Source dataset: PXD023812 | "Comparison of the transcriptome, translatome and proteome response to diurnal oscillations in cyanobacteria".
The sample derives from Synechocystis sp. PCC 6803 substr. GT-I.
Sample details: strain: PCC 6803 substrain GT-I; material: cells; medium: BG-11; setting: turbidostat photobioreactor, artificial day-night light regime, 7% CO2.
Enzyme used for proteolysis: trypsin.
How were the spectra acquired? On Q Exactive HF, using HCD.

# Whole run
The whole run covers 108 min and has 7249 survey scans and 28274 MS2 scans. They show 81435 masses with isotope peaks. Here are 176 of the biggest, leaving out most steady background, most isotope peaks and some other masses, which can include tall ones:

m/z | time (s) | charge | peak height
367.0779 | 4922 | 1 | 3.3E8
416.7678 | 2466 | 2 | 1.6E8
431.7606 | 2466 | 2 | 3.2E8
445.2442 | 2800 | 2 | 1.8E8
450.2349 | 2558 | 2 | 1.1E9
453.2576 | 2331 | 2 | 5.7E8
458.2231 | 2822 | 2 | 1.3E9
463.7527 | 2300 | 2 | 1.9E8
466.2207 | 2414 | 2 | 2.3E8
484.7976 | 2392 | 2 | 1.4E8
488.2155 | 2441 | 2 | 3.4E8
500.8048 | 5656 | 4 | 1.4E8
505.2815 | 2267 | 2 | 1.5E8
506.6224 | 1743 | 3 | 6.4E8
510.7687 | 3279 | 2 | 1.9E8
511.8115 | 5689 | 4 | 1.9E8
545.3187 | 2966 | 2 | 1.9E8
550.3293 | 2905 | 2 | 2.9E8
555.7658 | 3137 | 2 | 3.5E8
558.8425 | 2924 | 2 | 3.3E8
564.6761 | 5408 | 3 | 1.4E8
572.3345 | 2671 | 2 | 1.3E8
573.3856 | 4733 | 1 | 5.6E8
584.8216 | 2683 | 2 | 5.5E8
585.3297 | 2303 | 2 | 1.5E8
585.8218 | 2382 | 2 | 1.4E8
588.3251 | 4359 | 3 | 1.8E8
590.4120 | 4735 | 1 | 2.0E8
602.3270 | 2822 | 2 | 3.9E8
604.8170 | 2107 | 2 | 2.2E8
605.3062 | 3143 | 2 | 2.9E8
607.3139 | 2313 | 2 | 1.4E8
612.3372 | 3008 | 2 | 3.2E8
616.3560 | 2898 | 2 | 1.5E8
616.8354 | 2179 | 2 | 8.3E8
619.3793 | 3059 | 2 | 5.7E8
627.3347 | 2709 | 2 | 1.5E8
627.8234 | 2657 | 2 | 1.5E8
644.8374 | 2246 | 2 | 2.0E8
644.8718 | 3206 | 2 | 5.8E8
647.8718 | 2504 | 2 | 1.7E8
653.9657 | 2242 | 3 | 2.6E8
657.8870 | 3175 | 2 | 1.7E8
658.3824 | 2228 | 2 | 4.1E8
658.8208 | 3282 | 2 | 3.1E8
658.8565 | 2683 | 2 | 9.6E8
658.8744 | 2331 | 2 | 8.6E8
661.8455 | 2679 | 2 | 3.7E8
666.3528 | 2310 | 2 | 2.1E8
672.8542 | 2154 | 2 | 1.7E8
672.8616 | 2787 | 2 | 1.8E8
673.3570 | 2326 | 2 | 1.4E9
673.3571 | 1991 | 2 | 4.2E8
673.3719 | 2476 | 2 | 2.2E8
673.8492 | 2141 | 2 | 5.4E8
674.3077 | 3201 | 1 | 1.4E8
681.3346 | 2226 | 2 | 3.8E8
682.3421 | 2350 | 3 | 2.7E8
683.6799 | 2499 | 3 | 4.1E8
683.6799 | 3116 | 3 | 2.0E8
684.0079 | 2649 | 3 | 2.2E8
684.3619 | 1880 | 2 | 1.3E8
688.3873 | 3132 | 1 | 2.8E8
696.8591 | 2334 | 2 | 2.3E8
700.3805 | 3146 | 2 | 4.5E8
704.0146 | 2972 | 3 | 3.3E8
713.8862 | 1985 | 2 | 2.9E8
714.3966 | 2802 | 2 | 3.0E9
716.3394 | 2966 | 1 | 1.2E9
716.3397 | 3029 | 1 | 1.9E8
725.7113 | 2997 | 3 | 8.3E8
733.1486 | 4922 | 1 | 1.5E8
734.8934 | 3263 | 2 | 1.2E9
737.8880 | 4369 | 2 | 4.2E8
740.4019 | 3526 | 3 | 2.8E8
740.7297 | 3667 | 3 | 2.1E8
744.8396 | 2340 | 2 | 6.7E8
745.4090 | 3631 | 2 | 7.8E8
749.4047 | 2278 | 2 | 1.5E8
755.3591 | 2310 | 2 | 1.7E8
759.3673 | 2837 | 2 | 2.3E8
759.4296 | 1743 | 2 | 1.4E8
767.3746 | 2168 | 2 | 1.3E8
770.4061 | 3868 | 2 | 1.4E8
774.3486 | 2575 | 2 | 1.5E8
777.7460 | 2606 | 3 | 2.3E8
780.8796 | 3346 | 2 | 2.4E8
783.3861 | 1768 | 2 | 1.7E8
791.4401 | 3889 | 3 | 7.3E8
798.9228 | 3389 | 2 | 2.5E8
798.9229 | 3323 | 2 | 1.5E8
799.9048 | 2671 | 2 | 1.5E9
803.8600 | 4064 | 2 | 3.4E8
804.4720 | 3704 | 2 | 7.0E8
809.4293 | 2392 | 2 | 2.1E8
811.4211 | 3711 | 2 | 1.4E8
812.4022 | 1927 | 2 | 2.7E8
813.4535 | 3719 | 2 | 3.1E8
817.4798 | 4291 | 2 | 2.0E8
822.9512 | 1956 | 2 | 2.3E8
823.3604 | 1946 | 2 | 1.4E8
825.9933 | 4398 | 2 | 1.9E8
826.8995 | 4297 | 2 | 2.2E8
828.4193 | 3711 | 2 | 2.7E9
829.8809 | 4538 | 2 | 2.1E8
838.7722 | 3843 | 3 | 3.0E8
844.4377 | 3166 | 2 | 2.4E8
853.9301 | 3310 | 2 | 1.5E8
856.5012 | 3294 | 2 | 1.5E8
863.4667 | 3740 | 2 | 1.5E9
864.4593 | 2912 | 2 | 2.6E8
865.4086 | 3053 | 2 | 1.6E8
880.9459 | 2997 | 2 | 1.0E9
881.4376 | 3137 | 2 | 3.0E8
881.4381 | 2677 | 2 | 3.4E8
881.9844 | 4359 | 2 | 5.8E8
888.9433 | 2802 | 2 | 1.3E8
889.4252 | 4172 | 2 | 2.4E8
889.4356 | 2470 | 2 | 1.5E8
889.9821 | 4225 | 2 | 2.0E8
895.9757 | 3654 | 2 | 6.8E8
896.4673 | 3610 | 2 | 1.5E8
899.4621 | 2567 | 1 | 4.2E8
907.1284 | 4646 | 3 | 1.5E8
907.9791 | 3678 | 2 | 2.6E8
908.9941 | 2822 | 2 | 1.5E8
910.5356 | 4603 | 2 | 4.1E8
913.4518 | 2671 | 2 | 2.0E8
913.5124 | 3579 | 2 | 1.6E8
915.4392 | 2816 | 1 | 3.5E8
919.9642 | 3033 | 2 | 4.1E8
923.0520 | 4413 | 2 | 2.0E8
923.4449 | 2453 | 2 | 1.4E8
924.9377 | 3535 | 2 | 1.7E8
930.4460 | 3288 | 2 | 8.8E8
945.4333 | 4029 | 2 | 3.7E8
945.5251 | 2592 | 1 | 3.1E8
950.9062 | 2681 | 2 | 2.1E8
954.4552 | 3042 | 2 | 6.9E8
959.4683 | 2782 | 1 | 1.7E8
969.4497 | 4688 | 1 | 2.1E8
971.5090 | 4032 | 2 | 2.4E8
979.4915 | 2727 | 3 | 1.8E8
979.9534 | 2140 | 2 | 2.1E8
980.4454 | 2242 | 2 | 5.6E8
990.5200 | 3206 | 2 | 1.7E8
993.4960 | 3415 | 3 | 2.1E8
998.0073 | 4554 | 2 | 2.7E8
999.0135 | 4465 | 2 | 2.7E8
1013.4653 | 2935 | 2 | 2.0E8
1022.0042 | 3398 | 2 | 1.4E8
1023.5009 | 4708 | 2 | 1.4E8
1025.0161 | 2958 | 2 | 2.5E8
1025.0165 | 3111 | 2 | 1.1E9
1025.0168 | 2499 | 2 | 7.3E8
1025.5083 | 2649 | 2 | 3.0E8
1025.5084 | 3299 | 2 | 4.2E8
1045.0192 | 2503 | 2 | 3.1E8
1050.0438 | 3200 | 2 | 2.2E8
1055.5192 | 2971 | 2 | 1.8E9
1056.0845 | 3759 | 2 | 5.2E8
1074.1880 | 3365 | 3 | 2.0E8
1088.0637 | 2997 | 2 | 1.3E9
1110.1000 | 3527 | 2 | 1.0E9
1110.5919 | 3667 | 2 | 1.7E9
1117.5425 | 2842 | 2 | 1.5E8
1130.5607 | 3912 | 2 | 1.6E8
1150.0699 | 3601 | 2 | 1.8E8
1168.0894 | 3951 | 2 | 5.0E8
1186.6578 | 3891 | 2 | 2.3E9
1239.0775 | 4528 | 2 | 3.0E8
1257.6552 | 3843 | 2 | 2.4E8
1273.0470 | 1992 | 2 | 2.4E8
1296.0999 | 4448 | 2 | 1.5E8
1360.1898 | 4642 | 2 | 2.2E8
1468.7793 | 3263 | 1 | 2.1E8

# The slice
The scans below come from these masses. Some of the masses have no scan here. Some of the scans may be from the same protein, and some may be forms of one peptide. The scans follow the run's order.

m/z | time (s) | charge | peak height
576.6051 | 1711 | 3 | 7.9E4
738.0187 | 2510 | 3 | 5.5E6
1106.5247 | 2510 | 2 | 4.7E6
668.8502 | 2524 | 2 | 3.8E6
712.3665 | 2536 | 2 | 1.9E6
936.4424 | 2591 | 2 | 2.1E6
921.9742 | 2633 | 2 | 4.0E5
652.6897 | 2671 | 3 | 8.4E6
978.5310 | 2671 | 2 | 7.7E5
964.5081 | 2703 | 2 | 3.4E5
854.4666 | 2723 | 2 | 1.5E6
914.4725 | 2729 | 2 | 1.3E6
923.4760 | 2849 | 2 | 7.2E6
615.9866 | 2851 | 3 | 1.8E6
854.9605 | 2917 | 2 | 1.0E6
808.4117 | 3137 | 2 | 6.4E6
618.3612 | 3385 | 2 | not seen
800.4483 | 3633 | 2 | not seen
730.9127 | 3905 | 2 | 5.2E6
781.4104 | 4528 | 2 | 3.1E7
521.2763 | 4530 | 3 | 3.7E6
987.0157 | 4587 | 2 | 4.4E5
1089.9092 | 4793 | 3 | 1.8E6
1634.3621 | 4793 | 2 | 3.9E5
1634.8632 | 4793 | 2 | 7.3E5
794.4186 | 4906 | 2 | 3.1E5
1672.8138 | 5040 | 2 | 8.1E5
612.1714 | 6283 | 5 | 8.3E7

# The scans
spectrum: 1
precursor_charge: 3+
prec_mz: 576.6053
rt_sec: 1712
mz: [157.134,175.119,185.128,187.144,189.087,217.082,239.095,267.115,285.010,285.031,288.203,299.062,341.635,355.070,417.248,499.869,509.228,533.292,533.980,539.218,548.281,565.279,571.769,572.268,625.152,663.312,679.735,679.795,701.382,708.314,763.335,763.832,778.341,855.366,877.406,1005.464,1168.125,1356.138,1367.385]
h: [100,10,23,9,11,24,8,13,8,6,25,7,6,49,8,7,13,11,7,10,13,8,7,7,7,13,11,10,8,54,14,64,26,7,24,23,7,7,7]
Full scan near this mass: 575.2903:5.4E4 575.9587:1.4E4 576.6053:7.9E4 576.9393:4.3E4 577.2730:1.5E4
Rank 1: ALQGESHQVDDMEIR - high
Fragment assignments:
m/z 175.119: y(1)
m/z 288.203: y(2)
m/z 417.248: y(3)
m/z 548.281: y(4)
m/z 663.312: y(5)
m/z 778.341: y(6)
m/z 877.406: y(7)
m/z 1005.464: y(8)
m/z 571.769: y(9) 2+
m/z 679.795: y(11) 2+
m/z 708.314: y(12) 2+
m/z 185.128: b(2)
m/z 763.335: y(13)-H2O 2+
m/z 763.832: y(13)-NH3 2+
m/z 157.134: a(2)
m/z 189.087: internal ES-CO
m/z 217.082: internal ES
m/z 572.268: y(9) 2+ 13C

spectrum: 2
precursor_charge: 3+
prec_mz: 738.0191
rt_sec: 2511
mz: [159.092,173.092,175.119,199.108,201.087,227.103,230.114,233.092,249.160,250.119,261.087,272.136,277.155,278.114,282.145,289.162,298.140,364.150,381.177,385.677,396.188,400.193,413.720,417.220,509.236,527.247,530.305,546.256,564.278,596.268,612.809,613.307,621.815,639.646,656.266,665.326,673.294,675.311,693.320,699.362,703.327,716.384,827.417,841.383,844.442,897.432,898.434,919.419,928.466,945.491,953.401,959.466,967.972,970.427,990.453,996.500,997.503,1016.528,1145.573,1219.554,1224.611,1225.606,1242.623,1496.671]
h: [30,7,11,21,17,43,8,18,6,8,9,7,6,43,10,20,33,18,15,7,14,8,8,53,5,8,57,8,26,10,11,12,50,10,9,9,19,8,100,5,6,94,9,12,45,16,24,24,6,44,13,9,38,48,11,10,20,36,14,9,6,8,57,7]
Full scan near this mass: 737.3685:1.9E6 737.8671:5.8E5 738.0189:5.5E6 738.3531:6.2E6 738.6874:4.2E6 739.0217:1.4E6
Rank 1: YNPPSGGPAEPEATQWIQNR - high
Fragment assignments:
m/z 175.119: y(1)
m/z 289.162: y(2)
m/z 417.220: y(3)
m/z 530.305: y(4)
m/z 716.384: y(5)
m/z 844.442: y(6)
m/z 945.491: y(7)
m/z 1016.528: y(8)
m/z 1145.573: y(9)
m/z 1242.623: y(10)
m/z 621.815: y(10) 2+
m/z 967.972: y(18) 2+
m/z 278.114: b(2)
m/z 673.294: b(7)
m/z 841.383: b(9)
m/z 970.427: b(10)
m/z 1496.671: b(15)
m/z 272.136: y(2)-NH3
m/z 400.193: y(3)-NH3
m/z 699.362: y(5)-NH3
m/z 928.466: y(7)-NH3
m/z 564.278: y(9)-H2O 2+
m/z 1224.611: y(10)-H2O
m/z 1225.606: y(10)-NH3
m/z 612.809: y(10)-H2O 2+
m/z 613.307: y(10)-NH3 2+
m/z 959.466: y(18)-NH3 2+
m/z 261.087: b(2)-NH3
m/z 656.266: b(7)-NH3
m/z 953.401: b(10)-NH3
m/z 250.119: a(2)
m/z 173.092: internal AT
m/z 199.108: internal EP-CO
m/z 201.087: internal AE
m/z 227.103: internal EP
m/z 230.114: internal TQ
m/z 282.145: internal PPS
m/z 298.140: internal PAE
m/z 396.188: internal NPPS
m/z 527.247: internal PEATQ
m/z 159.092: Imm-W

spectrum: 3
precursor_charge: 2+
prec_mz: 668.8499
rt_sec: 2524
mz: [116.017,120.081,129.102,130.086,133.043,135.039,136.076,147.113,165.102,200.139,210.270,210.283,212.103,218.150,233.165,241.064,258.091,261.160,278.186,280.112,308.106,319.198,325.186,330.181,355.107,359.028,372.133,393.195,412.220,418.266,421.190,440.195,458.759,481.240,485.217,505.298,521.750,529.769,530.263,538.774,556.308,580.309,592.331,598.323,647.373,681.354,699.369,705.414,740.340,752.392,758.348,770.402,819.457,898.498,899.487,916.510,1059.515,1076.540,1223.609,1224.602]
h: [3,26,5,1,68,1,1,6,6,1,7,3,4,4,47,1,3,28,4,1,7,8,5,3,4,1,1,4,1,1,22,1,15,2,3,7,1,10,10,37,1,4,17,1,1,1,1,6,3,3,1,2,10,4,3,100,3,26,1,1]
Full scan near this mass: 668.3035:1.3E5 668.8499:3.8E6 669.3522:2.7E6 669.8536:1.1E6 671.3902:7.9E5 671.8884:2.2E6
Rank 1: LFC[+57.0215]PNLSSVTAK - high
Fragment assignments:
m/z 147.113: y(1)
m/z 218.150: y(2)
m/z 319.198: y(3)
m/z 418.266: y(4)
m/z 505.298: y(5)
m/z 592.331: y(6)
m/z 705.414: y(7)
m/z 819.457: y(8)
m/z 916.510: y(9)
m/z 458.759: y(9) 2+
m/z 1076.540: y(10)
m/z 538.774: y(10) 2+
m/z 1223.609: y(11)
m/z 261.160: b(2)
m/z 421.190: b(3)
m/z 129.102: y(1)-H2O
m/z 130.086: y(1)-NH3
m/z 200.139: y(2)-H2O
m/z 898.498: y(9)-H2O
m/z 899.487: y(9)-NH3
m/z 1059.515: y(10)-NH3
m/z 529.769: y(10)-H2O 2+
m/z 530.263: y(10)-NH3 2+
m/z 233.165: a(2)
m/z 393.195: a(3)
m/z 212.103: internal PN
m/z 258.091: internal C[+57.0215]P
m/z 280.112: internal FC[+57.0215]-CO
m/z 308.106: internal FC[+57.0215]
m/z 325.186: internal PNL
m/z 372.133: internal C[+57.0215]PN
m/z 412.220: internal PNLS
m/z 485.217: internal C[+57.0215]PNL
m/z 598.323: internal PNLSSV
m/z 120.081: Imm-F
m/z 133.043: Imm-C(cam)
m/z 1224.602: y(11) 13C

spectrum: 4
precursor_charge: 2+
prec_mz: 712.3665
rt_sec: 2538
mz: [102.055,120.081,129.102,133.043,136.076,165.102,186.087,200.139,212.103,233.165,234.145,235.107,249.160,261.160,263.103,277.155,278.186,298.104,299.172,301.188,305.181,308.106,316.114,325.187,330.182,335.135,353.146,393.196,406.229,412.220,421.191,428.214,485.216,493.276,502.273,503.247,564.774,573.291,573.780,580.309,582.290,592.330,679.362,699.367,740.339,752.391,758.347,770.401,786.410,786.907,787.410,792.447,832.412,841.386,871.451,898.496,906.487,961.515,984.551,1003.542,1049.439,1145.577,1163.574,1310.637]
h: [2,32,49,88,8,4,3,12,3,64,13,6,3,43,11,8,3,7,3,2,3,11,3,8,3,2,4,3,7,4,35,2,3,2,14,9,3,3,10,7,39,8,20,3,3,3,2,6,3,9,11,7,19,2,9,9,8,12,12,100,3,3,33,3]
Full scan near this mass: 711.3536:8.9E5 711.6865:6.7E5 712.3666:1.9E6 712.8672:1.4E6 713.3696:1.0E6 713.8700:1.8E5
Against scan 3, the neutral mass is about 87.03 Da heavier. Shared peaks include that scan's b(2) and b(3). Shifted by that mass: scan 3's y(1) to 234.145 (y(2) here), y(2) to 305.181 (y(3) here), y(3) to 406.229 (y(4) here), y(5) to 592.330 (y(6) here), y(6) to 679.362 (y(7) here).
Rank 1: LFC[+57.0215]PNLSSVTAKS - high
Fragment assignments:
m/z 234.145: y(2)
m/z 305.181: y(3)
m/z 406.229: y(4)
m/z 592.330: y(6)
m/z 679.362: y(7)
m/z 792.447: y(8)
m/z 906.487: y(9)
m/z 1003.542: y(10)
m/z 502.273: y(10) 2+
m/z 1163.574: y(11)
m/z 582.290: y(11) 2+
m/z 1310.637: y(12)
m/z 261.160: b(2)
m/z 421.191: b(3)
m/z 573.291: y(11)-H2O 2+
m/z 573.780: y(11)-NH3 2+
m/z 233.165: a(2)
m/z 393.196: a(3)
m/z 200.139: internal AK
m/z 212.103: internal PN
m/z 301.188: internal TAK
m/z 308.106: internal FC[+57.0215]
m/z 325.187: internal PNL
m/z 412.220: internal PNLS
m/z 485.216: internal C[+57.0215]PNL
m/z 120.081: Imm-F
m/z 133.043: Imm-C(cam)

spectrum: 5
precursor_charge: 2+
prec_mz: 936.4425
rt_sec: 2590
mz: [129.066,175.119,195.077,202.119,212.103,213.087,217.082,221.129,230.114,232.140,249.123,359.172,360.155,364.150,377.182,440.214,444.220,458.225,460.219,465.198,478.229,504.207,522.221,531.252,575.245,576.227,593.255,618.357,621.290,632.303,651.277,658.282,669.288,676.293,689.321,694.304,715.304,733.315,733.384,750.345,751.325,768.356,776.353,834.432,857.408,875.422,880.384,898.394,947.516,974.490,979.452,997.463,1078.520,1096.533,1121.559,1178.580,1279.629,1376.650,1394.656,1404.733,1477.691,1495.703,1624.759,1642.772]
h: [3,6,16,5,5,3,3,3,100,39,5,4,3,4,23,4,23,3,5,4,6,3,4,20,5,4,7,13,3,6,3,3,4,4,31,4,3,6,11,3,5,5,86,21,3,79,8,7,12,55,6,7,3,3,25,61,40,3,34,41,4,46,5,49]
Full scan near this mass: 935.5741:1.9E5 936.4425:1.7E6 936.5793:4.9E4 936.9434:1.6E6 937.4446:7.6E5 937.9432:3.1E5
Rank 1: TQFTDTGFVVSGTSPDGR - high
Fragment assignments:
m/z 175.119: y(1)
m/z 232.140: y(2)
m/z 444.220: y(4)
m/z 531.252: y(5)
m/z 632.303: y(6)
m/z 689.321: y(7)
m/z 776.353: y(8)
m/z 875.422: y(9)
m/z 974.490: y(10)
m/z 1121.559: y(11)
m/z 1178.580: y(12)
m/z 1279.629: y(13)
m/z 1394.656: y(14)
m/z 1495.703: y(15)
m/z 1642.772: y(16)
m/z 230.114: b(2)
m/z 377.182: b(3)
m/z 478.229: b(4)
m/z 593.255: b(5)
m/z 694.304: b(6)
m/z 751.325: b(7)
m/z 898.394: b(8)
m/z 997.463: b(9)
m/z 1096.533: b(10)
m/z 857.408: y(9)-H2O
m/z 1376.650: y(14)-H2O
m/z 1477.691: y(15)-H2O
m/z 1624.759: y(16)-H2O
m/z 212.103: b(2)-H2O
m/z 213.087: b(2)-NH3
m/z 359.172: b(3)-H2O
m/z 360.155: b(3)-NH3
m/z 460.219: b(4)-H2O
m/z 575.245: b(5)-H2O
m/z 576.227: b(5)-NH3
m/z 676.293: b(6)-H2O
m/z 733.315: b(7)-H2O
m/z 880.384: b(8)-H2O
m/z 979.452: b(9)-H2O
m/z 1078.520: b(10)-H2O
m/z 202.119: a(2)
m/z 217.082: internal TD
m/z 221.129: internal FT-CO
m/z 249.123: internal FT
m/z 364.150: internal FTD
m/z 465.198: internal FTDT

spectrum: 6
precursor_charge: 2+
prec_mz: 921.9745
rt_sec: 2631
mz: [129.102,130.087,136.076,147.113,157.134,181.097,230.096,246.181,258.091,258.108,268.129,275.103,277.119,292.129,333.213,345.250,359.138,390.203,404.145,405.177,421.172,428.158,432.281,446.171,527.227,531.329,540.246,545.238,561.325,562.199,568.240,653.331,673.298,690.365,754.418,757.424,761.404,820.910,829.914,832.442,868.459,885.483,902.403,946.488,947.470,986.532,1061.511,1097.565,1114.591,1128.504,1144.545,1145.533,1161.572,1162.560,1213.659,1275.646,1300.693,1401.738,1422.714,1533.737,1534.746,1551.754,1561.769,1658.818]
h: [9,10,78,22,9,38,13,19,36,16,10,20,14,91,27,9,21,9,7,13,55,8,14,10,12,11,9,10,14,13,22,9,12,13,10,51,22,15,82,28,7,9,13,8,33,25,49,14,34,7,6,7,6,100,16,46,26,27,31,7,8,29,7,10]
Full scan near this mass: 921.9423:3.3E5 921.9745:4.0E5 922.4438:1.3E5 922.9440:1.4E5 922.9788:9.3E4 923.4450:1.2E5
Rank 1: ALPC[+57.0215]TSVQTQPEWVVK - high
Fragment assignments:
m/z 147.113: y(1)
m/z 246.181: y(2)
m/z 345.250: y(3)
m/z 531.329: y(4)
m/z 757.424: y(6)
m/z 885.483: y(7)
m/z 986.532: y(8)
m/z 1114.591: y(9)
m/z 1213.659: y(10)
m/z 1300.693: y(11)
m/z 1401.738: y(12)
m/z 1561.769: y(13)
m/z 1658.818: y(14)
m/z 829.914: y(14) 2+
m/z 129.102: y(1)-H2O
m/z 130.087: y(1)-NH3
m/z 868.459: y(7)-NH3
m/z 1097.565: y(9)-NH3
m/z 820.910: y(14)-H2O 2+
m/z 157.134: a(2)
m/z 359.138: internal PC[+57.0215]T
m/z 446.171: internal PC[+57.0215]TS
m/z 545.238: internal PC[+57.0215]TSV
m/z 673.298: internal PC[+57.0215]TSVQ

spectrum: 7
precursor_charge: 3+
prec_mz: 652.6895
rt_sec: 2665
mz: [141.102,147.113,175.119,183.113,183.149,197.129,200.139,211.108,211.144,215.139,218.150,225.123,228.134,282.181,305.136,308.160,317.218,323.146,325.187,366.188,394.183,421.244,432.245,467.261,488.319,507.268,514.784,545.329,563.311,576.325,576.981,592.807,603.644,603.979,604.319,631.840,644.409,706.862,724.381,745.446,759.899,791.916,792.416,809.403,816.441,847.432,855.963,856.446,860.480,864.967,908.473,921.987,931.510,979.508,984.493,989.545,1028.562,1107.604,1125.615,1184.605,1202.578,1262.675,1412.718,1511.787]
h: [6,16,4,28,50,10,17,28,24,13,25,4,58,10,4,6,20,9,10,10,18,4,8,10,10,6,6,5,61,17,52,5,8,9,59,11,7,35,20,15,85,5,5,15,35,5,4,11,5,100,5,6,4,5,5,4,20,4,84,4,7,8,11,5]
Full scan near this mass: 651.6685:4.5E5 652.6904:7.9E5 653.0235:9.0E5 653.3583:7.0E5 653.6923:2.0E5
Rank 1: INPLAGQHPPADSLLDVAK - high
Fragment assignments:
m/z 147.113: y(1)
m/z 218.150: y(2)
m/z 317.218: y(3)
m/z 432.245: y(4)
m/z 545.329: y(5)
m/z 745.446: y(7)
m/z 860.480: y(8)
m/z 931.510: y(9)
m/z 1028.562: y(10)
m/z 514.784: y(10) 2+
m/z 1125.615: y(11)
m/z 563.311: y(11) 2+
m/z 1262.675: y(12)
m/z 631.840: y(12) 2+
m/z 724.381: y(14) 2+
m/z 759.899: y(15) 2+
m/z 816.441: y(16) 2+
m/z 864.967: y(17) 2+
m/z 576.981: y(17) 3+
m/z 921.987: y(18) 2+
m/z 228.134: b(2)
m/z 325.187: b(3)
m/z 1107.604: y(11)-H2O
m/z 855.963: y(17)-H2O 2+
m/z 856.446: y(17)-NH3 2+
m/z 211.108: b(2)-NH3
m/z 308.160: b(3)-NH3
m/z 421.244: b(4)-NH3
m/z 200.139: a(2)
m/z 183.149: internal PL-CO
m/z 211.144: internal PL
m/z 282.181: internal PLA
m/z 323.146: internal GQH
m/z 394.183: internal AGQH
m/z 467.261: internal PLAGQ
m/z 604.319: internal PLAGQH

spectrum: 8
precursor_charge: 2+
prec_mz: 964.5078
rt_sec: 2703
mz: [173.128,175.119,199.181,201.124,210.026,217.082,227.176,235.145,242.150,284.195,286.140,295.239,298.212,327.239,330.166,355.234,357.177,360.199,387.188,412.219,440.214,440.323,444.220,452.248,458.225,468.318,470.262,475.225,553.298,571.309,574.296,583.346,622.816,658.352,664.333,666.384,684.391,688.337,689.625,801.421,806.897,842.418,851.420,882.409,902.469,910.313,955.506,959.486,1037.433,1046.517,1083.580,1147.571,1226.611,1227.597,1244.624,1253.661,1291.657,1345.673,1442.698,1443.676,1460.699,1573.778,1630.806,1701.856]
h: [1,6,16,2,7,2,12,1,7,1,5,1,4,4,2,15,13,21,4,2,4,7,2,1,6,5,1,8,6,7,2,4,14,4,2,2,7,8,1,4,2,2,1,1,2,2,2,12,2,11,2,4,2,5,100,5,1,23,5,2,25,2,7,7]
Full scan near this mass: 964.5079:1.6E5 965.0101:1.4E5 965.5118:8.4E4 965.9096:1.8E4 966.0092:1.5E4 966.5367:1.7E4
Rank 1: LIAGLDTPTSGTINVDGQR - high
Fragment assignments:
m/z 175.119: y(1)
m/z 360.199: y(3)
m/z 475.225: y(4)
m/z 574.296: y(5)
m/z 688.337: y(6)
m/z 801.421: y(7)
m/z 902.469: y(8)
m/z 959.486: y(9)
m/z 1046.517: y(10)
m/z 1147.571: y(11)
m/z 1244.624: y(12)
m/z 622.816: y(12) 2+
m/z 1345.673: y(13)
m/z 1460.699: y(14)
m/z 1573.778: y(15)
m/z 1630.806: y(16)
m/z 851.420: y(17) 2+
m/z 227.176: b(2)
m/z 298.212: b(3)
m/z 355.234: b(4)
m/z 468.318: b(5)
m/z 583.346: b(6)
m/z 684.391: b(7)
m/z 1226.611: y(12)-H2O
m/z 1227.597: y(12)-NH3
m/z 664.333: y(13)-H2O 2+
m/z 1442.698: y(14)-H2O
m/z 1443.676: y(14)-NH3
m/z 806.897: y(16)-H2O 2+
m/z 842.418: y(17)-H2O 2+
m/z 666.384: b(7)-H2O
m/z 199.181: a(2)
m/z 327.239: a(4)
m/z 440.323: a(5)
m/z 955.506: parent-H2O 2+
m/z 217.082: internal DT
m/z 242.150: internal IAG
m/z 286.140: internal GLD
m/z 330.166: internal LDT
m/z 357.177: internal AGLD
m/z 387.188: internal GLDT

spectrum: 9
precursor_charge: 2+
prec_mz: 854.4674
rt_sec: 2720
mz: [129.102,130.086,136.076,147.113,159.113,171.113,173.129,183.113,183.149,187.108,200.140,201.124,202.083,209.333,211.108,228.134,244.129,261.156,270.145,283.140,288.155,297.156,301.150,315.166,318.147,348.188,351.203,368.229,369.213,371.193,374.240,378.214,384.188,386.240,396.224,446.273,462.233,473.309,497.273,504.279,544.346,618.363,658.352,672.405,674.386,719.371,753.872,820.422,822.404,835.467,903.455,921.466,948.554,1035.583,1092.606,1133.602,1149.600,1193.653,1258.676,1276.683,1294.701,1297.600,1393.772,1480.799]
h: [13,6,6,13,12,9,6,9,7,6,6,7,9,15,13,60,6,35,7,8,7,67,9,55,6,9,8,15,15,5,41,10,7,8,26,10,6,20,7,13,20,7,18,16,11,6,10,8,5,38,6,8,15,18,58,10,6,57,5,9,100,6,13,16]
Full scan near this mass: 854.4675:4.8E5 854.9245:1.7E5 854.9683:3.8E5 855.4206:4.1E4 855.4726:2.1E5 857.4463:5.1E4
Rank 1: LNSVTTGSIYQAVINK - high
Fragment assignments:
m/z 147.113: y(1)
m/z 261.156: y(2)
m/z 374.240: y(3)
m/z 473.309: y(4)
m/z 544.346: y(5)
m/z 672.405: y(6)
m/z 835.467: y(7)
m/z 948.554: y(8)
m/z 1035.583: y(9)
m/z 1092.606: y(10)
m/z 1193.653: y(11)
m/z 1294.701: y(12)
m/z 1393.772: y(13)
m/z 1480.799: y(14)
m/z 228.134: b(2)
m/z 315.166: b(3)
m/z 129.102: y(1)-H2O
m/z 130.086: y(1)-NH3
m/z 244.129: y(2)-NH3
m/z 1276.683: y(12)-H2O
m/z 211.108: b(2)-NH3
m/z 297.156: b(3)-H2O
m/z 396.224: b(4)-H2O
m/z 497.273: b(5)-H2O
m/z 200.140: a(2)
m/z 159.113: internal SV-CO
m/z 171.113: internal AV
m/z 173.129: internal VT-CO
m/z 183.113: internal VT-H2O
m/z 187.108: internal SV
m/z 201.124: internal VT
m/z 202.083: internal NS
m/z 270.145: internal SVT-H2O
m/z 283.140: internal NSV-H2O
m/z 288.155: internal SVT
m/z 301.150: internal NSV
m/z 462.233: internal YQAV
m/z 136.076: Imm-Y

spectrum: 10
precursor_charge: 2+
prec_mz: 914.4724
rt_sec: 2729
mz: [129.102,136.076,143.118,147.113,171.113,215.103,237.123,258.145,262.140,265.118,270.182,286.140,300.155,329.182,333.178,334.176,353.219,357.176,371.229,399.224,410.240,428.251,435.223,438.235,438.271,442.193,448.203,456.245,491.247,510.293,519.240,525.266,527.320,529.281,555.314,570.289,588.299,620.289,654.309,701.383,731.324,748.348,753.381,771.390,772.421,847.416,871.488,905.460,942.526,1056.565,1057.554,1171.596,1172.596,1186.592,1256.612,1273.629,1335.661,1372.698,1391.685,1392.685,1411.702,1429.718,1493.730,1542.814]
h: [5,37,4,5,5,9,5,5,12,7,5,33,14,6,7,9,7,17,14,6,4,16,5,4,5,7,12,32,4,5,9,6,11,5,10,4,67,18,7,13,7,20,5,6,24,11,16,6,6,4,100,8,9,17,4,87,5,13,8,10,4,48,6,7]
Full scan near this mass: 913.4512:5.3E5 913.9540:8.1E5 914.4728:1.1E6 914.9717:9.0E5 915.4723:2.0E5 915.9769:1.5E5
Rank 1: VN[+0.9840]ALGVSEPLVQTAGEDK - high
Fragment assignments:
m/z 147.113: y(1)
m/z 262.140: y(2)
m/z 448.203: y(4)
m/z 519.240: y(5)
m/z 620.289: y(6)
m/z 748.348: y(7)
m/z 847.416: y(8)
m/z 1057.554: y(10)
m/z 529.281: y(10) 2+
m/z 1186.592: y(11)
m/z 1273.629: y(12)
m/z 1372.698: y(13)
m/z 1429.718: y(14)
m/z 1542.814: y(15)
m/z 215.103: b(2)
m/z 286.140: b(3)
m/z 399.224: b(4)
m/z 456.245: b(5)
m/z 555.314: b(6)
m/z 771.390: b(8)
m/z 129.102: y(1)-H2O
m/z 731.324: y(7)-NH3
m/z 1256.612: y(12)-NH3
m/z 1411.702: y(14)-H2O
m/z 438.235: b(5)-H2O
m/z 753.381: b(8)-H2O
m/z 258.145: a(3)
m/z 371.229: a(4)
m/z 428.251: a(5)
m/z 527.320: a(6)
m/z 905.460: parent-H2O 2+
m/z 143.118: internal LG-CO
m/z 171.113: internal LG
m/z 270.182: internal LGV
m/z 300.155: internal N[+0.9840]AL
m/z 329.182: internal VQT
m/z 357.176: internal N[+0.9840]ALG
m/z 438.271: internal PLVQ

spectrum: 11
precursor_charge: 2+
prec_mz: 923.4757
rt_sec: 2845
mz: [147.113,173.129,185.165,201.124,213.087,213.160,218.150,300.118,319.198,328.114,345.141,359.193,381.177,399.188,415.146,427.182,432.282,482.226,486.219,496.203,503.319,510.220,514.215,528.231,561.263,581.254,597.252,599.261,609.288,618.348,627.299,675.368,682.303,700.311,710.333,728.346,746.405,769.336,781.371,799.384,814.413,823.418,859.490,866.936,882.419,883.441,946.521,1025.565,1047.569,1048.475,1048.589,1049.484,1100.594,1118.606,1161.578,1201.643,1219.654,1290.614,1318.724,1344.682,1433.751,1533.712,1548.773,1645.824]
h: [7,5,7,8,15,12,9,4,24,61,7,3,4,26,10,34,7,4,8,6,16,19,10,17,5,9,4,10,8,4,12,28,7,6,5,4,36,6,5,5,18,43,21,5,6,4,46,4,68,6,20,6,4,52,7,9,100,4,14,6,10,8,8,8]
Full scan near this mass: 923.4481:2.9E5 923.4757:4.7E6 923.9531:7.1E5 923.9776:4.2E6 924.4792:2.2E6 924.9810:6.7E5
Rank 1: LSPDDVTATSLAGDAITAK - high
Fragment assignments:
m/z 147.113: y(1)
m/z 218.150: y(2)
m/z 319.198: y(3)
m/z 432.282: y(4)
m/z 503.319: y(5)
m/z 618.348: y(6)
m/z 675.368: y(7)
m/z 746.405: y(8)
m/z 859.490: y(9)
m/z 946.521: y(10)
m/z 1047.569: y(11)
m/z 1118.606: y(12)
m/z 1219.654: y(13)
m/z 1318.724: y(14)
m/z 1433.751: y(15)
m/z 1548.773: y(16)
m/z 1645.824: y(17)
m/z 823.418: y(17) 2+
m/z 866.936: y(18) 2+
m/z 201.124: b(2)
m/z 528.231: b(5)
m/z 627.299: b(6)
m/z 728.346: b(7)
m/z 799.384: b(8)
m/z 1100.594: y(12)-H2O
m/z 1201.643: y(13)-H2O
m/z 814.413: y(17)-H2O 2+
m/z 510.220: b(5)-H2O
m/z 609.288: b(6)-H2O
m/z 710.333: b(7)-H2O
m/z 781.371: b(8)-H2O
m/z 882.419: b(9)-H2O
m/z 173.129: a(2)
m/z 213.087: internal PD
m/z 300.118: internal SPD
m/z 328.114: internal PDD
m/z 415.146: internal SPDD
m/z 427.182: internal PDDV

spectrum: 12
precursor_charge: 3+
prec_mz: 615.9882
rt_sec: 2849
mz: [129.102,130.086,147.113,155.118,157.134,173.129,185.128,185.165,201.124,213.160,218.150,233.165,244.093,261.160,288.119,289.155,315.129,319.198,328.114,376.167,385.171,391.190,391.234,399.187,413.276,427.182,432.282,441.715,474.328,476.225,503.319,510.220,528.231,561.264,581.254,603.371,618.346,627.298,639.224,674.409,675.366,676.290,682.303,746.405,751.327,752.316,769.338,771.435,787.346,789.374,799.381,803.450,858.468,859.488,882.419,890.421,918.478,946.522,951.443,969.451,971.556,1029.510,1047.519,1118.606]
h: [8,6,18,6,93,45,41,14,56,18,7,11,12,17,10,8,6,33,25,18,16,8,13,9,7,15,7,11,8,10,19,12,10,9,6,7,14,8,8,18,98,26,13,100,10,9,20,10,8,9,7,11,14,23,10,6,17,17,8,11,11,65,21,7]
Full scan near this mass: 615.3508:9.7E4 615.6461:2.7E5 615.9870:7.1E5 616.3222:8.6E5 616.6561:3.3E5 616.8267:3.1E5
The same neutral mass as scan 11, at another charge and at about the same time. The peaks in common include scan 11's y(4), y(5), y(6), y(7), y(8), y(9), y(10) and y(12).
Rank 1: LSPDDVTATSLAGDAITAK - high
Fragment assignments:
m/z 147.113: y(1)
m/z 218.150: y(2)
m/z 319.198: y(3)
m/z 432.282: y(4)
m/z 503.319: y(5)
m/z 618.346: y(6)
m/z 675.366: y(7)
m/z 746.405: y(8)
m/z 859.488: y(9)
m/z 946.522: y(10)
m/z 1118.606: y(12)
m/z 201.124: b(2)
m/z 528.231: b(5)
m/z 627.298: b(6)
m/z 799.381: b(8)
m/z 129.102: y(1)-H2O
m/z 130.086: y(1)-NH3
m/z 510.220: b(5)-H2O
m/z 882.419: b(9)-H2O
m/z 969.451: b(10)-H2O
m/z 173.129: a(2)
m/z 157.134: internal LA-CO
m/z 185.128: internal LA
m/z 244.093: internal AGD
m/z 315.129: internal AGDA
m/z 328.114: internal PDD
m/z 427.182: internal PDDV

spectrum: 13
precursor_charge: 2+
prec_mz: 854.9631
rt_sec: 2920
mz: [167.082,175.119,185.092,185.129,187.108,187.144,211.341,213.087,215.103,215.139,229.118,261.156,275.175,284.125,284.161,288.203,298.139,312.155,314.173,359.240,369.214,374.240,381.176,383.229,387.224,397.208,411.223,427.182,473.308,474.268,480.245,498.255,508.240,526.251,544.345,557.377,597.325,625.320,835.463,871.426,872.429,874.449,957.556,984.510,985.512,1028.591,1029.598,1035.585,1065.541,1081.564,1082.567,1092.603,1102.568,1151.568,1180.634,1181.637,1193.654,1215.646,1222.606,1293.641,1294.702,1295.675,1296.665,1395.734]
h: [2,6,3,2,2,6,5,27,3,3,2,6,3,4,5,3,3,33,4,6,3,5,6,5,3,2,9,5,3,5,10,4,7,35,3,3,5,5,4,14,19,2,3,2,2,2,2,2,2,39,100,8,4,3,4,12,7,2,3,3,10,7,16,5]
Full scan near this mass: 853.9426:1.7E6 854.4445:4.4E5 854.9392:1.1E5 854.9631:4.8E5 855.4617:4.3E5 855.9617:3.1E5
Compared with scan 9, the neutral mass is about 0.99 Da heavier. Shared peaks include scan 9's y(3), y(4), y(5), y(7), y(9), y(10), y(11) and y(12).
Rank 1: LN[+0.9840]SVTTGSIYQAVINK - fairly high
Fragment assignments:
m/z 261.156: y(2)
m/z 374.240: y(3)
m/z 473.308: y(4)
m/z 544.345: y(5)
m/z 835.463: y(7)
m/z 1035.585: y(9)
m/z 1092.603: y(10)
m/z 1193.654: y(11)
m/z 597.325: y(11) 2+
m/z 1294.702: y(12)
m/z 229.118: b(2)
m/z 874.449: b(9)
m/z 298.139: b(3)-H2O
m/z 397.208: b(4)-H2O
m/z 498.255: b(5)-H2O

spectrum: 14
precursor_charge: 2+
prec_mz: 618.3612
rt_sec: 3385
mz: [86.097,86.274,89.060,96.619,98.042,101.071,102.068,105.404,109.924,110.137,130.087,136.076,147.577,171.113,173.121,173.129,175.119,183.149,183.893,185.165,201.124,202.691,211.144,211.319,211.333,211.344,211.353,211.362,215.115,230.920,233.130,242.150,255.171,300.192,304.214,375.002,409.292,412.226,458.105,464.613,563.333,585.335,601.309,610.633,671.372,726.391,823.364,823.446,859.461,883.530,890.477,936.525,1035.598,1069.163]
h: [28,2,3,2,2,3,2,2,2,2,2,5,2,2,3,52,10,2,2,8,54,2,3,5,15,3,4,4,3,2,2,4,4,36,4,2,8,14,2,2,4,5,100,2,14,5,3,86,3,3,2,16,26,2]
Rank 1: TVVLPYFQLR - high
Fragment assignments:
m/z 175.119: y(1)
m/z 563.333: y(4)
m/z 726.391: y(5)
m/z 823.446: y(6)
m/z 412.226: y(6) 2+
m/z 936.525: y(7)
m/z 1035.598: y(8)
m/z 201.124: b(2)
m/z 300.192: b(3)
m/z 173.129: a(2)
m/z 183.149: internal LP-CO
m/z 211.144: internal LP
m/z 242.150: internal QL
m/z 86.097: Imm-L/I
m/z 101.071: Imm-Q
m/z 136.076: Imm-Y

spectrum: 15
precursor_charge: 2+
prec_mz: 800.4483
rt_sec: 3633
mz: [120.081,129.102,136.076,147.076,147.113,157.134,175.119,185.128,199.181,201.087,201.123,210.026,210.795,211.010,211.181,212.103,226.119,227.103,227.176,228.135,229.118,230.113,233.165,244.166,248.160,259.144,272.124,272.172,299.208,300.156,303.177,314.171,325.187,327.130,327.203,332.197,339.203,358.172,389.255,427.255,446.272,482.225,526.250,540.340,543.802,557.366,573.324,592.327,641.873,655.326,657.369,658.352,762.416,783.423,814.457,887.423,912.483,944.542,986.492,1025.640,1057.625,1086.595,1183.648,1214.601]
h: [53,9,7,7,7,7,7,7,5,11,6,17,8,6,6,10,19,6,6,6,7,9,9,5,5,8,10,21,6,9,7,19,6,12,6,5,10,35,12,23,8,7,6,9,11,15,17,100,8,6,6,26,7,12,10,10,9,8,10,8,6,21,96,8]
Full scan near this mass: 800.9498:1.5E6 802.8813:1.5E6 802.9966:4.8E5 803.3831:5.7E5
Rank 1: VGFIPPQVLFTEPR - fairly high
Fragment assignments:
m/z 175.119: y(1)
m/z 272.172: y(2)
m/z 762.416: y(6)
m/z 1086.595: y(9)
m/z 543.802: y(9) 2+
m/z 1183.648: y(10)
m/z 592.327: y(10) 2+
m/z 129.102: a(2)
m/z 325.187: internal PQV
m/z 120.081: Imm-F

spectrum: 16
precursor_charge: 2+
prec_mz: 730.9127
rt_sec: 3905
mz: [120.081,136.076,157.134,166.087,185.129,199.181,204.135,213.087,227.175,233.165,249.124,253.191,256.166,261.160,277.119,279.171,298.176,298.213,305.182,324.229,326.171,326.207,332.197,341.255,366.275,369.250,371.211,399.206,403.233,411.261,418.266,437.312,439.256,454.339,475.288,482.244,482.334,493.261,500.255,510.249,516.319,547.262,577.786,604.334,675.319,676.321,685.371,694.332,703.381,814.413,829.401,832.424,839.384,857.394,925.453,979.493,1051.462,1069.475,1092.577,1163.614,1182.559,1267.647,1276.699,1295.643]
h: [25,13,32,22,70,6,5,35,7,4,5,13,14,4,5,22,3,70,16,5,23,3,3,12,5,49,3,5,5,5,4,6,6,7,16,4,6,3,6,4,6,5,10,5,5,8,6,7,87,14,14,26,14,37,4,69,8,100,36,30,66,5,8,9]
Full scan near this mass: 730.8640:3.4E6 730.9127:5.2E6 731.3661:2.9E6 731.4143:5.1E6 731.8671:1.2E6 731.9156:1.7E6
Rank 1: ALLALFEPMGLTGK - high
Fragment assignments:
m/z 204.135: y(2)
m/z 305.182: y(3)
m/z 418.266: y(4)
m/z 475.288: y(5)
m/z 703.381: y(7)
m/z 832.424: y(8)
m/z 979.493: y(9)
m/z 1092.577: y(10)
m/z 1163.614: y(11)
m/z 1276.699: y(12)
m/z 185.129: b(2)
m/z 298.213: b(3)
m/z 369.250: b(4)
m/z 482.334: b(5)
m/z 685.371: y(7)-H2O
m/z 814.413: y(8)-H2O
m/z 157.134: a(2)
m/z 341.255: a(4)
m/z 454.339: a(5)
m/z 199.181: internal LL-CO
m/z 227.175: internal LL
m/z 233.165: internal LF-CO
m/z 249.124: internal FE-CO
m/z 261.160: internal LF
m/z 277.119: internal FE
m/z 332.197: internal ALF
m/z 399.206: internal PMGL
m/z 500.255: internal PMGLT
m/z 120.081: Imm-F

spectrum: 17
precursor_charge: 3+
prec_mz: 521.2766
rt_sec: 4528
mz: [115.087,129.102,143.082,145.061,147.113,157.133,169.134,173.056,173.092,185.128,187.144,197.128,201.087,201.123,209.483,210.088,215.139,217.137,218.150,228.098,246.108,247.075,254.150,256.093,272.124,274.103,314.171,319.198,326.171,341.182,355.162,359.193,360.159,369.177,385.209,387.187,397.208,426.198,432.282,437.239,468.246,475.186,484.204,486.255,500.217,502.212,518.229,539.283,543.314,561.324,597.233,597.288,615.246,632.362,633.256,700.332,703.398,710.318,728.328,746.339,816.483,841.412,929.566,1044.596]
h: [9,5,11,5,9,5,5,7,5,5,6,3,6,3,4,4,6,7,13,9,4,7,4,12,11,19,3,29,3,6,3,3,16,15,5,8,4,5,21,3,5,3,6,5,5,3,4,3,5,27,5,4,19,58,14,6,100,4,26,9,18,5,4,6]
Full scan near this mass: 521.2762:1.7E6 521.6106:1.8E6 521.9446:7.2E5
Rank 1: DGTIMDLLAAEITAK - high
Fragment assignments:
m/z 147.113: y(1)
m/z 218.150: y(2)
m/z 319.198: y(3)
m/z 432.282: y(4)
m/z 561.324: y(5)
m/z 632.362: y(6)
m/z 703.398: y(7)
m/z 816.483: y(8)
m/z 929.566: y(9)
m/z 1044.596: y(10)
m/z 173.056: b(2)
m/z 274.103: b(3)
m/z 387.187: b(4)
m/z 518.229: b(5)
m/z 633.256: b(6)
m/z 746.339: b(7)
m/z 129.102: y(1)-H2O
m/z 201.123: y(2)-NH3
m/z 543.314: y(5)-H2O
m/z 256.093: b(3)-H2O
m/z 369.177: b(4)-H2O
m/z 500.217: b(5)-H2O
m/z 615.246: b(6)-H2O
m/z 728.328: b(7)-H2O
m/z 841.412: b(8)-H2O
m/z 145.061: a(2)
m/z 246.108: a(3)
m/z 359.193: a(4)
m/z 115.087: internal AA-CO
m/z 143.082: internal AA
m/z 157.133: internal LA-CO
m/z 173.092: internal TA
m/z 185.128: internal LA
m/z 187.144: internal TI-CO
m/z 197.128: internal TI-H2O
m/z 201.087: internal AE
m/z 215.139: internal TI
m/z 247.075: internal MD
m/z 272.124: internal AAE
m/z 314.171: internal AEI
m/z 360.159: internal IMD
m/z 385.209: internal LAAE

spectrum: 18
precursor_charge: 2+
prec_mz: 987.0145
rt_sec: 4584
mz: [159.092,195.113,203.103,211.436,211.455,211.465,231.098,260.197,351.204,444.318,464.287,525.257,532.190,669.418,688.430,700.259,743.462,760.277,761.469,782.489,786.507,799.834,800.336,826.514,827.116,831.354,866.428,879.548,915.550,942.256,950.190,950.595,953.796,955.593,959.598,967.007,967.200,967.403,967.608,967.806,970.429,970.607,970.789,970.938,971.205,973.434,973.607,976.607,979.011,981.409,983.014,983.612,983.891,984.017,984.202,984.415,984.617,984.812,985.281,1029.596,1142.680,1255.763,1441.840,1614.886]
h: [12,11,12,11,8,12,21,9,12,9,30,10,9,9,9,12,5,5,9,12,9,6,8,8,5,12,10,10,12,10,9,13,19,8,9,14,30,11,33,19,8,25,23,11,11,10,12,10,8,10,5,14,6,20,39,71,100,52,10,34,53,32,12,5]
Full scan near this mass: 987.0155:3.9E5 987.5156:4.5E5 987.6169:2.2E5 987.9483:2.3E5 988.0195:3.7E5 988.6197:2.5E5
Rank 1: TEEGDWLLNETIQALLK - high
Fragment assignments:
m/z 260.197: y(2)
m/z 444.318: y(4)
m/z 786.507: y(7)
m/z 915.550: y(8)
m/z 1029.596: y(9)
m/z 1142.680: y(10)
m/z 1255.763: y(11)
m/z 1441.840: y(12)
m/z 231.098: b(2)
m/z 532.190: b(5)
m/z 831.354: b(7)
m/z 700.259: b(6)-H2O
m/z 203.103: a(2)
m/z 159.092: Imm-W

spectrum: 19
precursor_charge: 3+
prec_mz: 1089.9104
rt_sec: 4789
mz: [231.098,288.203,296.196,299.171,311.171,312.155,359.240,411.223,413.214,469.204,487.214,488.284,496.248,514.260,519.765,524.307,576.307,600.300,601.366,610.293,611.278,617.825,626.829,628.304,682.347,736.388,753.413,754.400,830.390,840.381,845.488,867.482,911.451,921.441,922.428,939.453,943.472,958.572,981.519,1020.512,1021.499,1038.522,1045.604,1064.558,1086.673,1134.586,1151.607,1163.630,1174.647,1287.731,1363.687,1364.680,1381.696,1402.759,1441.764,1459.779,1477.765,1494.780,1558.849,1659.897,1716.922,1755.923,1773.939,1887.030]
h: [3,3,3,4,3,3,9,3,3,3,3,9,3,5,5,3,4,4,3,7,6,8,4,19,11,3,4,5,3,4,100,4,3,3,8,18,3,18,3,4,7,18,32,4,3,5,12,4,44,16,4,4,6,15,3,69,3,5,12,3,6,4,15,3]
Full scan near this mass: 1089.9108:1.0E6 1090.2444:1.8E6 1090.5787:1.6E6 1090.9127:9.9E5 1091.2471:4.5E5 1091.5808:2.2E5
Rank 1: VAQNTNPDVVITEIGGTVGDIESLPFLEAIR - high
Fragment assignments:
m/z 288.203: y(2)
m/z 359.240: y(3)
m/z 488.284: y(4)
m/z 601.366: y(5)
m/z 845.488: y(7)
m/z 958.572: y(8)
m/z 1045.604: y(9)
m/z 1174.647: y(10)
m/z 1287.731: y(11)
m/z 1402.759: y(12)
m/z 1459.779: y(13)
m/z 1558.849: y(14)
m/z 1659.897: y(15)
m/z 1716.922: y(16)
m/z 1773.939: y(17)
m/z 1887.030: y(18)
m/z 299.171: b(3)
m/z 413.214: b(4)
m/z 514.260: b(5)
m/z 628.304: b(6)
m/z 840.381: b(8)
m/z 939.453: b(9)
m/z 1038.522: b(10)
m/z 1151.607: b(11)
m/z 1381.696: b(13)
m/z 1494.780: b(14)
m/z 1441.764: y(13)-H2O
m/z 1755.923: y(17)-H2O
m/z 496.248: b(5)-H2O
m/z 610.293: b(6)-H2O
m/z 611.278: b(6)-NH3
m/z 921.441: b(9)-H2O
m/z 922.428: b(9)-NH3
m/z 1020.512: b(10)-H2O
m/z 1021.499: b(10)-NH3
m/z 1134.586: b(11)-NH3
m/z 1363.687: b(13)-H2O
m/z 1364.680: b(13)-NH3
m/z 1477.765: b(14)-NH3
m/z 231.098: internal TE
m/z 312.155: internal PDV
m/z 411.223: internal PDVV
m/z 524.307: internal PDVVI

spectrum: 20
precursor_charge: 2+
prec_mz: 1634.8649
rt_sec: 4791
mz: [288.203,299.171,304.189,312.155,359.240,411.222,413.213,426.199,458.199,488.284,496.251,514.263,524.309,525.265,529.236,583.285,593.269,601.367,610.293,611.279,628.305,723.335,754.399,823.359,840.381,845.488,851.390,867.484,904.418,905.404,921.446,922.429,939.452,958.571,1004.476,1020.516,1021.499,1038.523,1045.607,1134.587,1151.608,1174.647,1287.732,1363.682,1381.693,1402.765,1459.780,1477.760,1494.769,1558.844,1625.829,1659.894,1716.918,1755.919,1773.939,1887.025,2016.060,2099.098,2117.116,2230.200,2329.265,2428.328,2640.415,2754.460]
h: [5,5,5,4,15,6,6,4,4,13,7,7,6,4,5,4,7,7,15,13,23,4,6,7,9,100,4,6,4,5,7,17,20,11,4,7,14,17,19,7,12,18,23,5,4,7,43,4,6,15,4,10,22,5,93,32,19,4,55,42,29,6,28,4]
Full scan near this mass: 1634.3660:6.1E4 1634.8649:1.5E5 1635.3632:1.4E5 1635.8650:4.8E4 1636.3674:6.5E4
Rank 1: VAQNTNPDVVITEIGGTVGDIESLPFLEAIR at M+1 - high
Fragment assignments:
m/z 288.203: y(2)
m/z 359.240: y(3)
m/z 488.284: y(4)
m/z 601.367: y(5)
m/z 845.488: y(7)
m/z 958.571: y(8)
m/z 1045.607: y(9)
m/z 1174.647: y(10)
m/z 1287.732: y(11)
m/z 1402.765: y(12)
m/z 1459.780: y(13)
m/z 1558.844: y(14)
m/z 1659.894: y(15)
m/z 1716.918: y(16)
m/z 1773.939: y(17)
m/z 1887.025: y(18)
m/z 2016.060: y(19)
m/z 2117.116: y(20)
m/z 2230.200: y(21)
m/z 2329.265: y(22)
m/z 2428.328: y(23)
m/z 2640.415: y(25)
m/z 2754.460: y(26)
m/z 299.171: b(3)
m/z 413.213: b(4)
m/z 514.263: b(5)
m/z 628.305: b(6)
m/z 840.381: b(8)
m/z 939.452: b(9)
m/z 1038.523: b(10)
m/z 1151.608: b(11)
m/z 1381.693: b(13)
m/z 1494.769: b(14)
m/z 1755.919: y(17)-H2O
m/z 2099.098: y(20)-H2O
m/z 496.251: b(5)-H2O
m/z 610.293: b(6)-H2O
m/z 611.279: b(6)-NH3
m/z 823.359: b(8)-NH3
m/z 921.446: b(9)-H2O
m/z 922.429: b(9)-NH3
m/z 1020.516: b(10)-H2O
m/z 1021.499: b(10)-NH3
m/z 1134.587: b(11)-NH3
m/z 1363.682: b(13)-H2O
m/z 1477.760: b(14)-NH3
m/z 312.155: internal PDV
m/z 411.222: internal PDVV
m/z 426.199: internal NPDV
m/z 458.199: internal QNTN
m/z 524.309: internal PDVVI

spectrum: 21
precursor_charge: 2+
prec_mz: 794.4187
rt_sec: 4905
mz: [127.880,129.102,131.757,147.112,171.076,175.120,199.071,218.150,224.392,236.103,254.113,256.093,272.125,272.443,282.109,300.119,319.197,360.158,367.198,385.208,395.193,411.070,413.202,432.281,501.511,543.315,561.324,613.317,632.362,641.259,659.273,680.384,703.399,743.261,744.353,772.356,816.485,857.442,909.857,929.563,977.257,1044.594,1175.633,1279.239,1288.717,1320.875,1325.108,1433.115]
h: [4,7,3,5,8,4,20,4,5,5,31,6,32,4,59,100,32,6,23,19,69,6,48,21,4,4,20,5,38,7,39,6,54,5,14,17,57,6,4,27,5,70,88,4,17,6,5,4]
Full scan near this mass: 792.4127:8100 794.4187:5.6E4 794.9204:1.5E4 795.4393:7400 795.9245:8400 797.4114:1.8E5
Relative to scan 17, the neutral mass is about 26.01 Da heavier. Shared peaks include scan 17's y(3), y(4), y(5), y(6), y(7), y(8), y(9) and y(10). Moved by the same mass: that scan's b(2) to 199.071, b(3) to 300.119, b(4) to 413.202, b(6) to 659.273, b(7) to 772.356.
Rank 1: [+26.0157]-DGTIMDLLAAEITAK - fairly high
Fragment assignments:
m/z 147.112: y(1)
m/z 218.150: y(2)
m/z 319.197: y(3)
m/z 432.281: y(4)
m/z 561.324: y(5)
m/z 632.362: y(6)
m/z 703.399: y(7)
m/z 816.485: y(8)
m/z 929.563: y(9)
m/z 1044.594: y(10)
m/z 1175.633: y(11)
m/z 1288.717: y(12)
m/z 199.071: b(2)
m/z 300.119: b(3)
m/z 413.202: b(4)
m/z 659.273: b(6)
m/z 772.356: b(7)
m/z 129.102: y(1)-H2O
m/z 543.315: y(5)-H2O
m/z 282.109: b(3)-H2O
m/z 395.193: b(4)-H2O
m/z 641.259: b(6)-H2O
m/z 171.076: a(2)
m/z 272.125: a(3)
m/z 385.208: a(4)
m/z 360.158: internal IMD

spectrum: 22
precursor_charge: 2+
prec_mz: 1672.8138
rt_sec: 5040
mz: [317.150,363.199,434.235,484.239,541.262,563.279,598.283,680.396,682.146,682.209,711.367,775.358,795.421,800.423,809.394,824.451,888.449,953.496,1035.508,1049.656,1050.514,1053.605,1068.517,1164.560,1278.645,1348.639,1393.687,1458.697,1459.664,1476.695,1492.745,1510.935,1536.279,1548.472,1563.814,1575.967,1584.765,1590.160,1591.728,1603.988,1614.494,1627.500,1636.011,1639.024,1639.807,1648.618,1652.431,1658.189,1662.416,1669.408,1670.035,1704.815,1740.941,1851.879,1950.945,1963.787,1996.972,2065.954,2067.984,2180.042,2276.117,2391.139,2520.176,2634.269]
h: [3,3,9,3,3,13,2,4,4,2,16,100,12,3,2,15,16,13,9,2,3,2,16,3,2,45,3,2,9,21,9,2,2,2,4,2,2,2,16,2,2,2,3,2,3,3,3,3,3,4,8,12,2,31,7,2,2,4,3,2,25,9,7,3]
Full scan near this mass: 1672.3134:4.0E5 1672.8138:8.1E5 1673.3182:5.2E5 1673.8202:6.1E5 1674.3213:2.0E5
Rank 1: TGDPLGGLLEDPLDVFLDQPSEFIPDEATSR at M+1 - high
Fragment assignments:
m/z 363.199: y(3)
m/z 434.235: y(4)
m/z 563.279: y(5)
m/z 775.358: y(7)
m/z 888.449: y(8)
m/z 1035.508: y(9)
m/z 1164.560: y(10)
m/z 1348.639: y(12)
m/z 1476.695: y(13)
m/z 1591.728: y(14)
m/z 1704.815: y(15)
m/z 1851.879: y(16)
m/z 1950.945: y(17)
m/z 2065.954: y(18)
m/z 2276.117: y(20)
m/z 2391.139: y(21)
m/z 2520.176: y(22)
m/z 484.239: b(5)
m/z 541.262: b(6)
m/z 598.283: b(7)
m/z 711.367: b(8)
m/z 824.451: b(9)
m/z 953.496: b(10)
m/z 1068.517: b(11)
m/z 1278.645: b(13)
m/z 1393.687: b(14)
m/z 1492.745: b(15)
m/z 1639.807: b(16)
m/z 1458.697: y(13)-H2O
m/z 1459.664: y(13)-NH3
m/z 1584.765: y(29)-NH3 2+
m/z 1050.514: b(11)-H2O

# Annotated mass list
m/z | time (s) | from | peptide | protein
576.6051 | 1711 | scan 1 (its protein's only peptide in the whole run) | ALQGESHQVDDMEIR | Slr0487 protein (Q55178) (rests on one peptide)
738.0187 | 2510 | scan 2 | YNPPSGGPAEPEATQWIQNR | pgm
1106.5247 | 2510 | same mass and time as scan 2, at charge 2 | YNPPSGGPAEPEATQWIQNR | pgm
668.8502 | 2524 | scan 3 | LFC[+57.0215]PNLSSVTAK | secD
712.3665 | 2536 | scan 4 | LFC[+57.0215]PNLSSVTAKS | secD
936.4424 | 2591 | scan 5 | TQFTDTGFVVSGTSPDGR | pyrG
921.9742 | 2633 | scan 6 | ALPC[+57.0215]TSVQTQPEWVVK | Sll0068 protein (Q55138)
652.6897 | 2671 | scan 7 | INPLAGQHPPADSLLDVAK | pgm
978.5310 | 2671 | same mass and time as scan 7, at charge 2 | INPLAGQHPPADSLLDVAK | pgm
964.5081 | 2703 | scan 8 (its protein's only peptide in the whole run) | LIAGLDTPTSGTINVDGQR | nrtD (rests on one peptide)
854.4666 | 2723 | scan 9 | LNSVTTGSIYQAVINK | pyrG
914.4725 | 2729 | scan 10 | VN[+0.9840]ALGVSEPLVQTAGEDK | secD
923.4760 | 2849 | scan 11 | LSPDDVTATSLAGDAITAK | pgm
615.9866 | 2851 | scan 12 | LSPDDVTATSLAGDAITAK | pgm
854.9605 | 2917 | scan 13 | LN[+0.9840]SVTTGSIYQAVINK | pyrG
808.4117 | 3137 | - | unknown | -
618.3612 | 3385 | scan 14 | TVVLPYFQLR | Sll0068 protein (Q55138)
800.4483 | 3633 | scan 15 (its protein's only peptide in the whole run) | VGFIPPQVLFTEPR | Slr0482 protein (Q55175) (rests on one peptide)
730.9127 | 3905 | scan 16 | ALLALFEPMGLTGK | secD
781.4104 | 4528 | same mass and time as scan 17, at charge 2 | DGTIMDLLAAEITAK | pgm
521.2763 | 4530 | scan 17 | DGTIMDLLAAEITAK | pgm
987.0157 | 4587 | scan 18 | TEEGDWLLNETIQALLK | Sll0068 protein (Q55138)
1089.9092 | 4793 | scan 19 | VAQNTNPDVVITEIGGTVGDIESLPFLEAIR | pyrG
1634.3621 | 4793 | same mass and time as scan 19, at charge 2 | VAQNTNPDVVITEIGGTVGDIESLPFLEAIR | pyrG
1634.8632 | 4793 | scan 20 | VAQNTNPDVVITEIGGTVGDIESLPFLEAIR at M+1 | pyrG
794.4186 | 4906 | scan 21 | [+26.0157]-DGTIMDLLAAEITAK | pgm
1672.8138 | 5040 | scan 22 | TGDPLGGLLEDPLDVFLDQPSEFIPDEATSR at M+1 | Sll0169 protein (Q55559)
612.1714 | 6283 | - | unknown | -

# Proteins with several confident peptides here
- Scans 2, 7, 11, 12, 17 and 21: 4 peptides of Phosphoglucomutase (pgm, P74643). These scans cover residues 21-39, 179-198, 433-447 and 486-504 of its 567 residues.
- Scans 3, 4, 10 and 16: 4 peptides of Protein translocase subunit SecD (secD, Q55610). These scans cover residues 68-85, 165-178 and 460-472 of its 472 residues.
- Scans 5, 9, 13, 19 and 20: 3 peptides of CTP synthase (pyrG, P74208). These scans cover residues 86-101, 129-159 and 471-488 of its 552 residues.
- Scans 6, 14 and 18: 3 peptides of Sll0068 protein (sll0068, Q55138). These scans cover residues 71-86, 837-853 and 1210-1219 of its 1239 residues.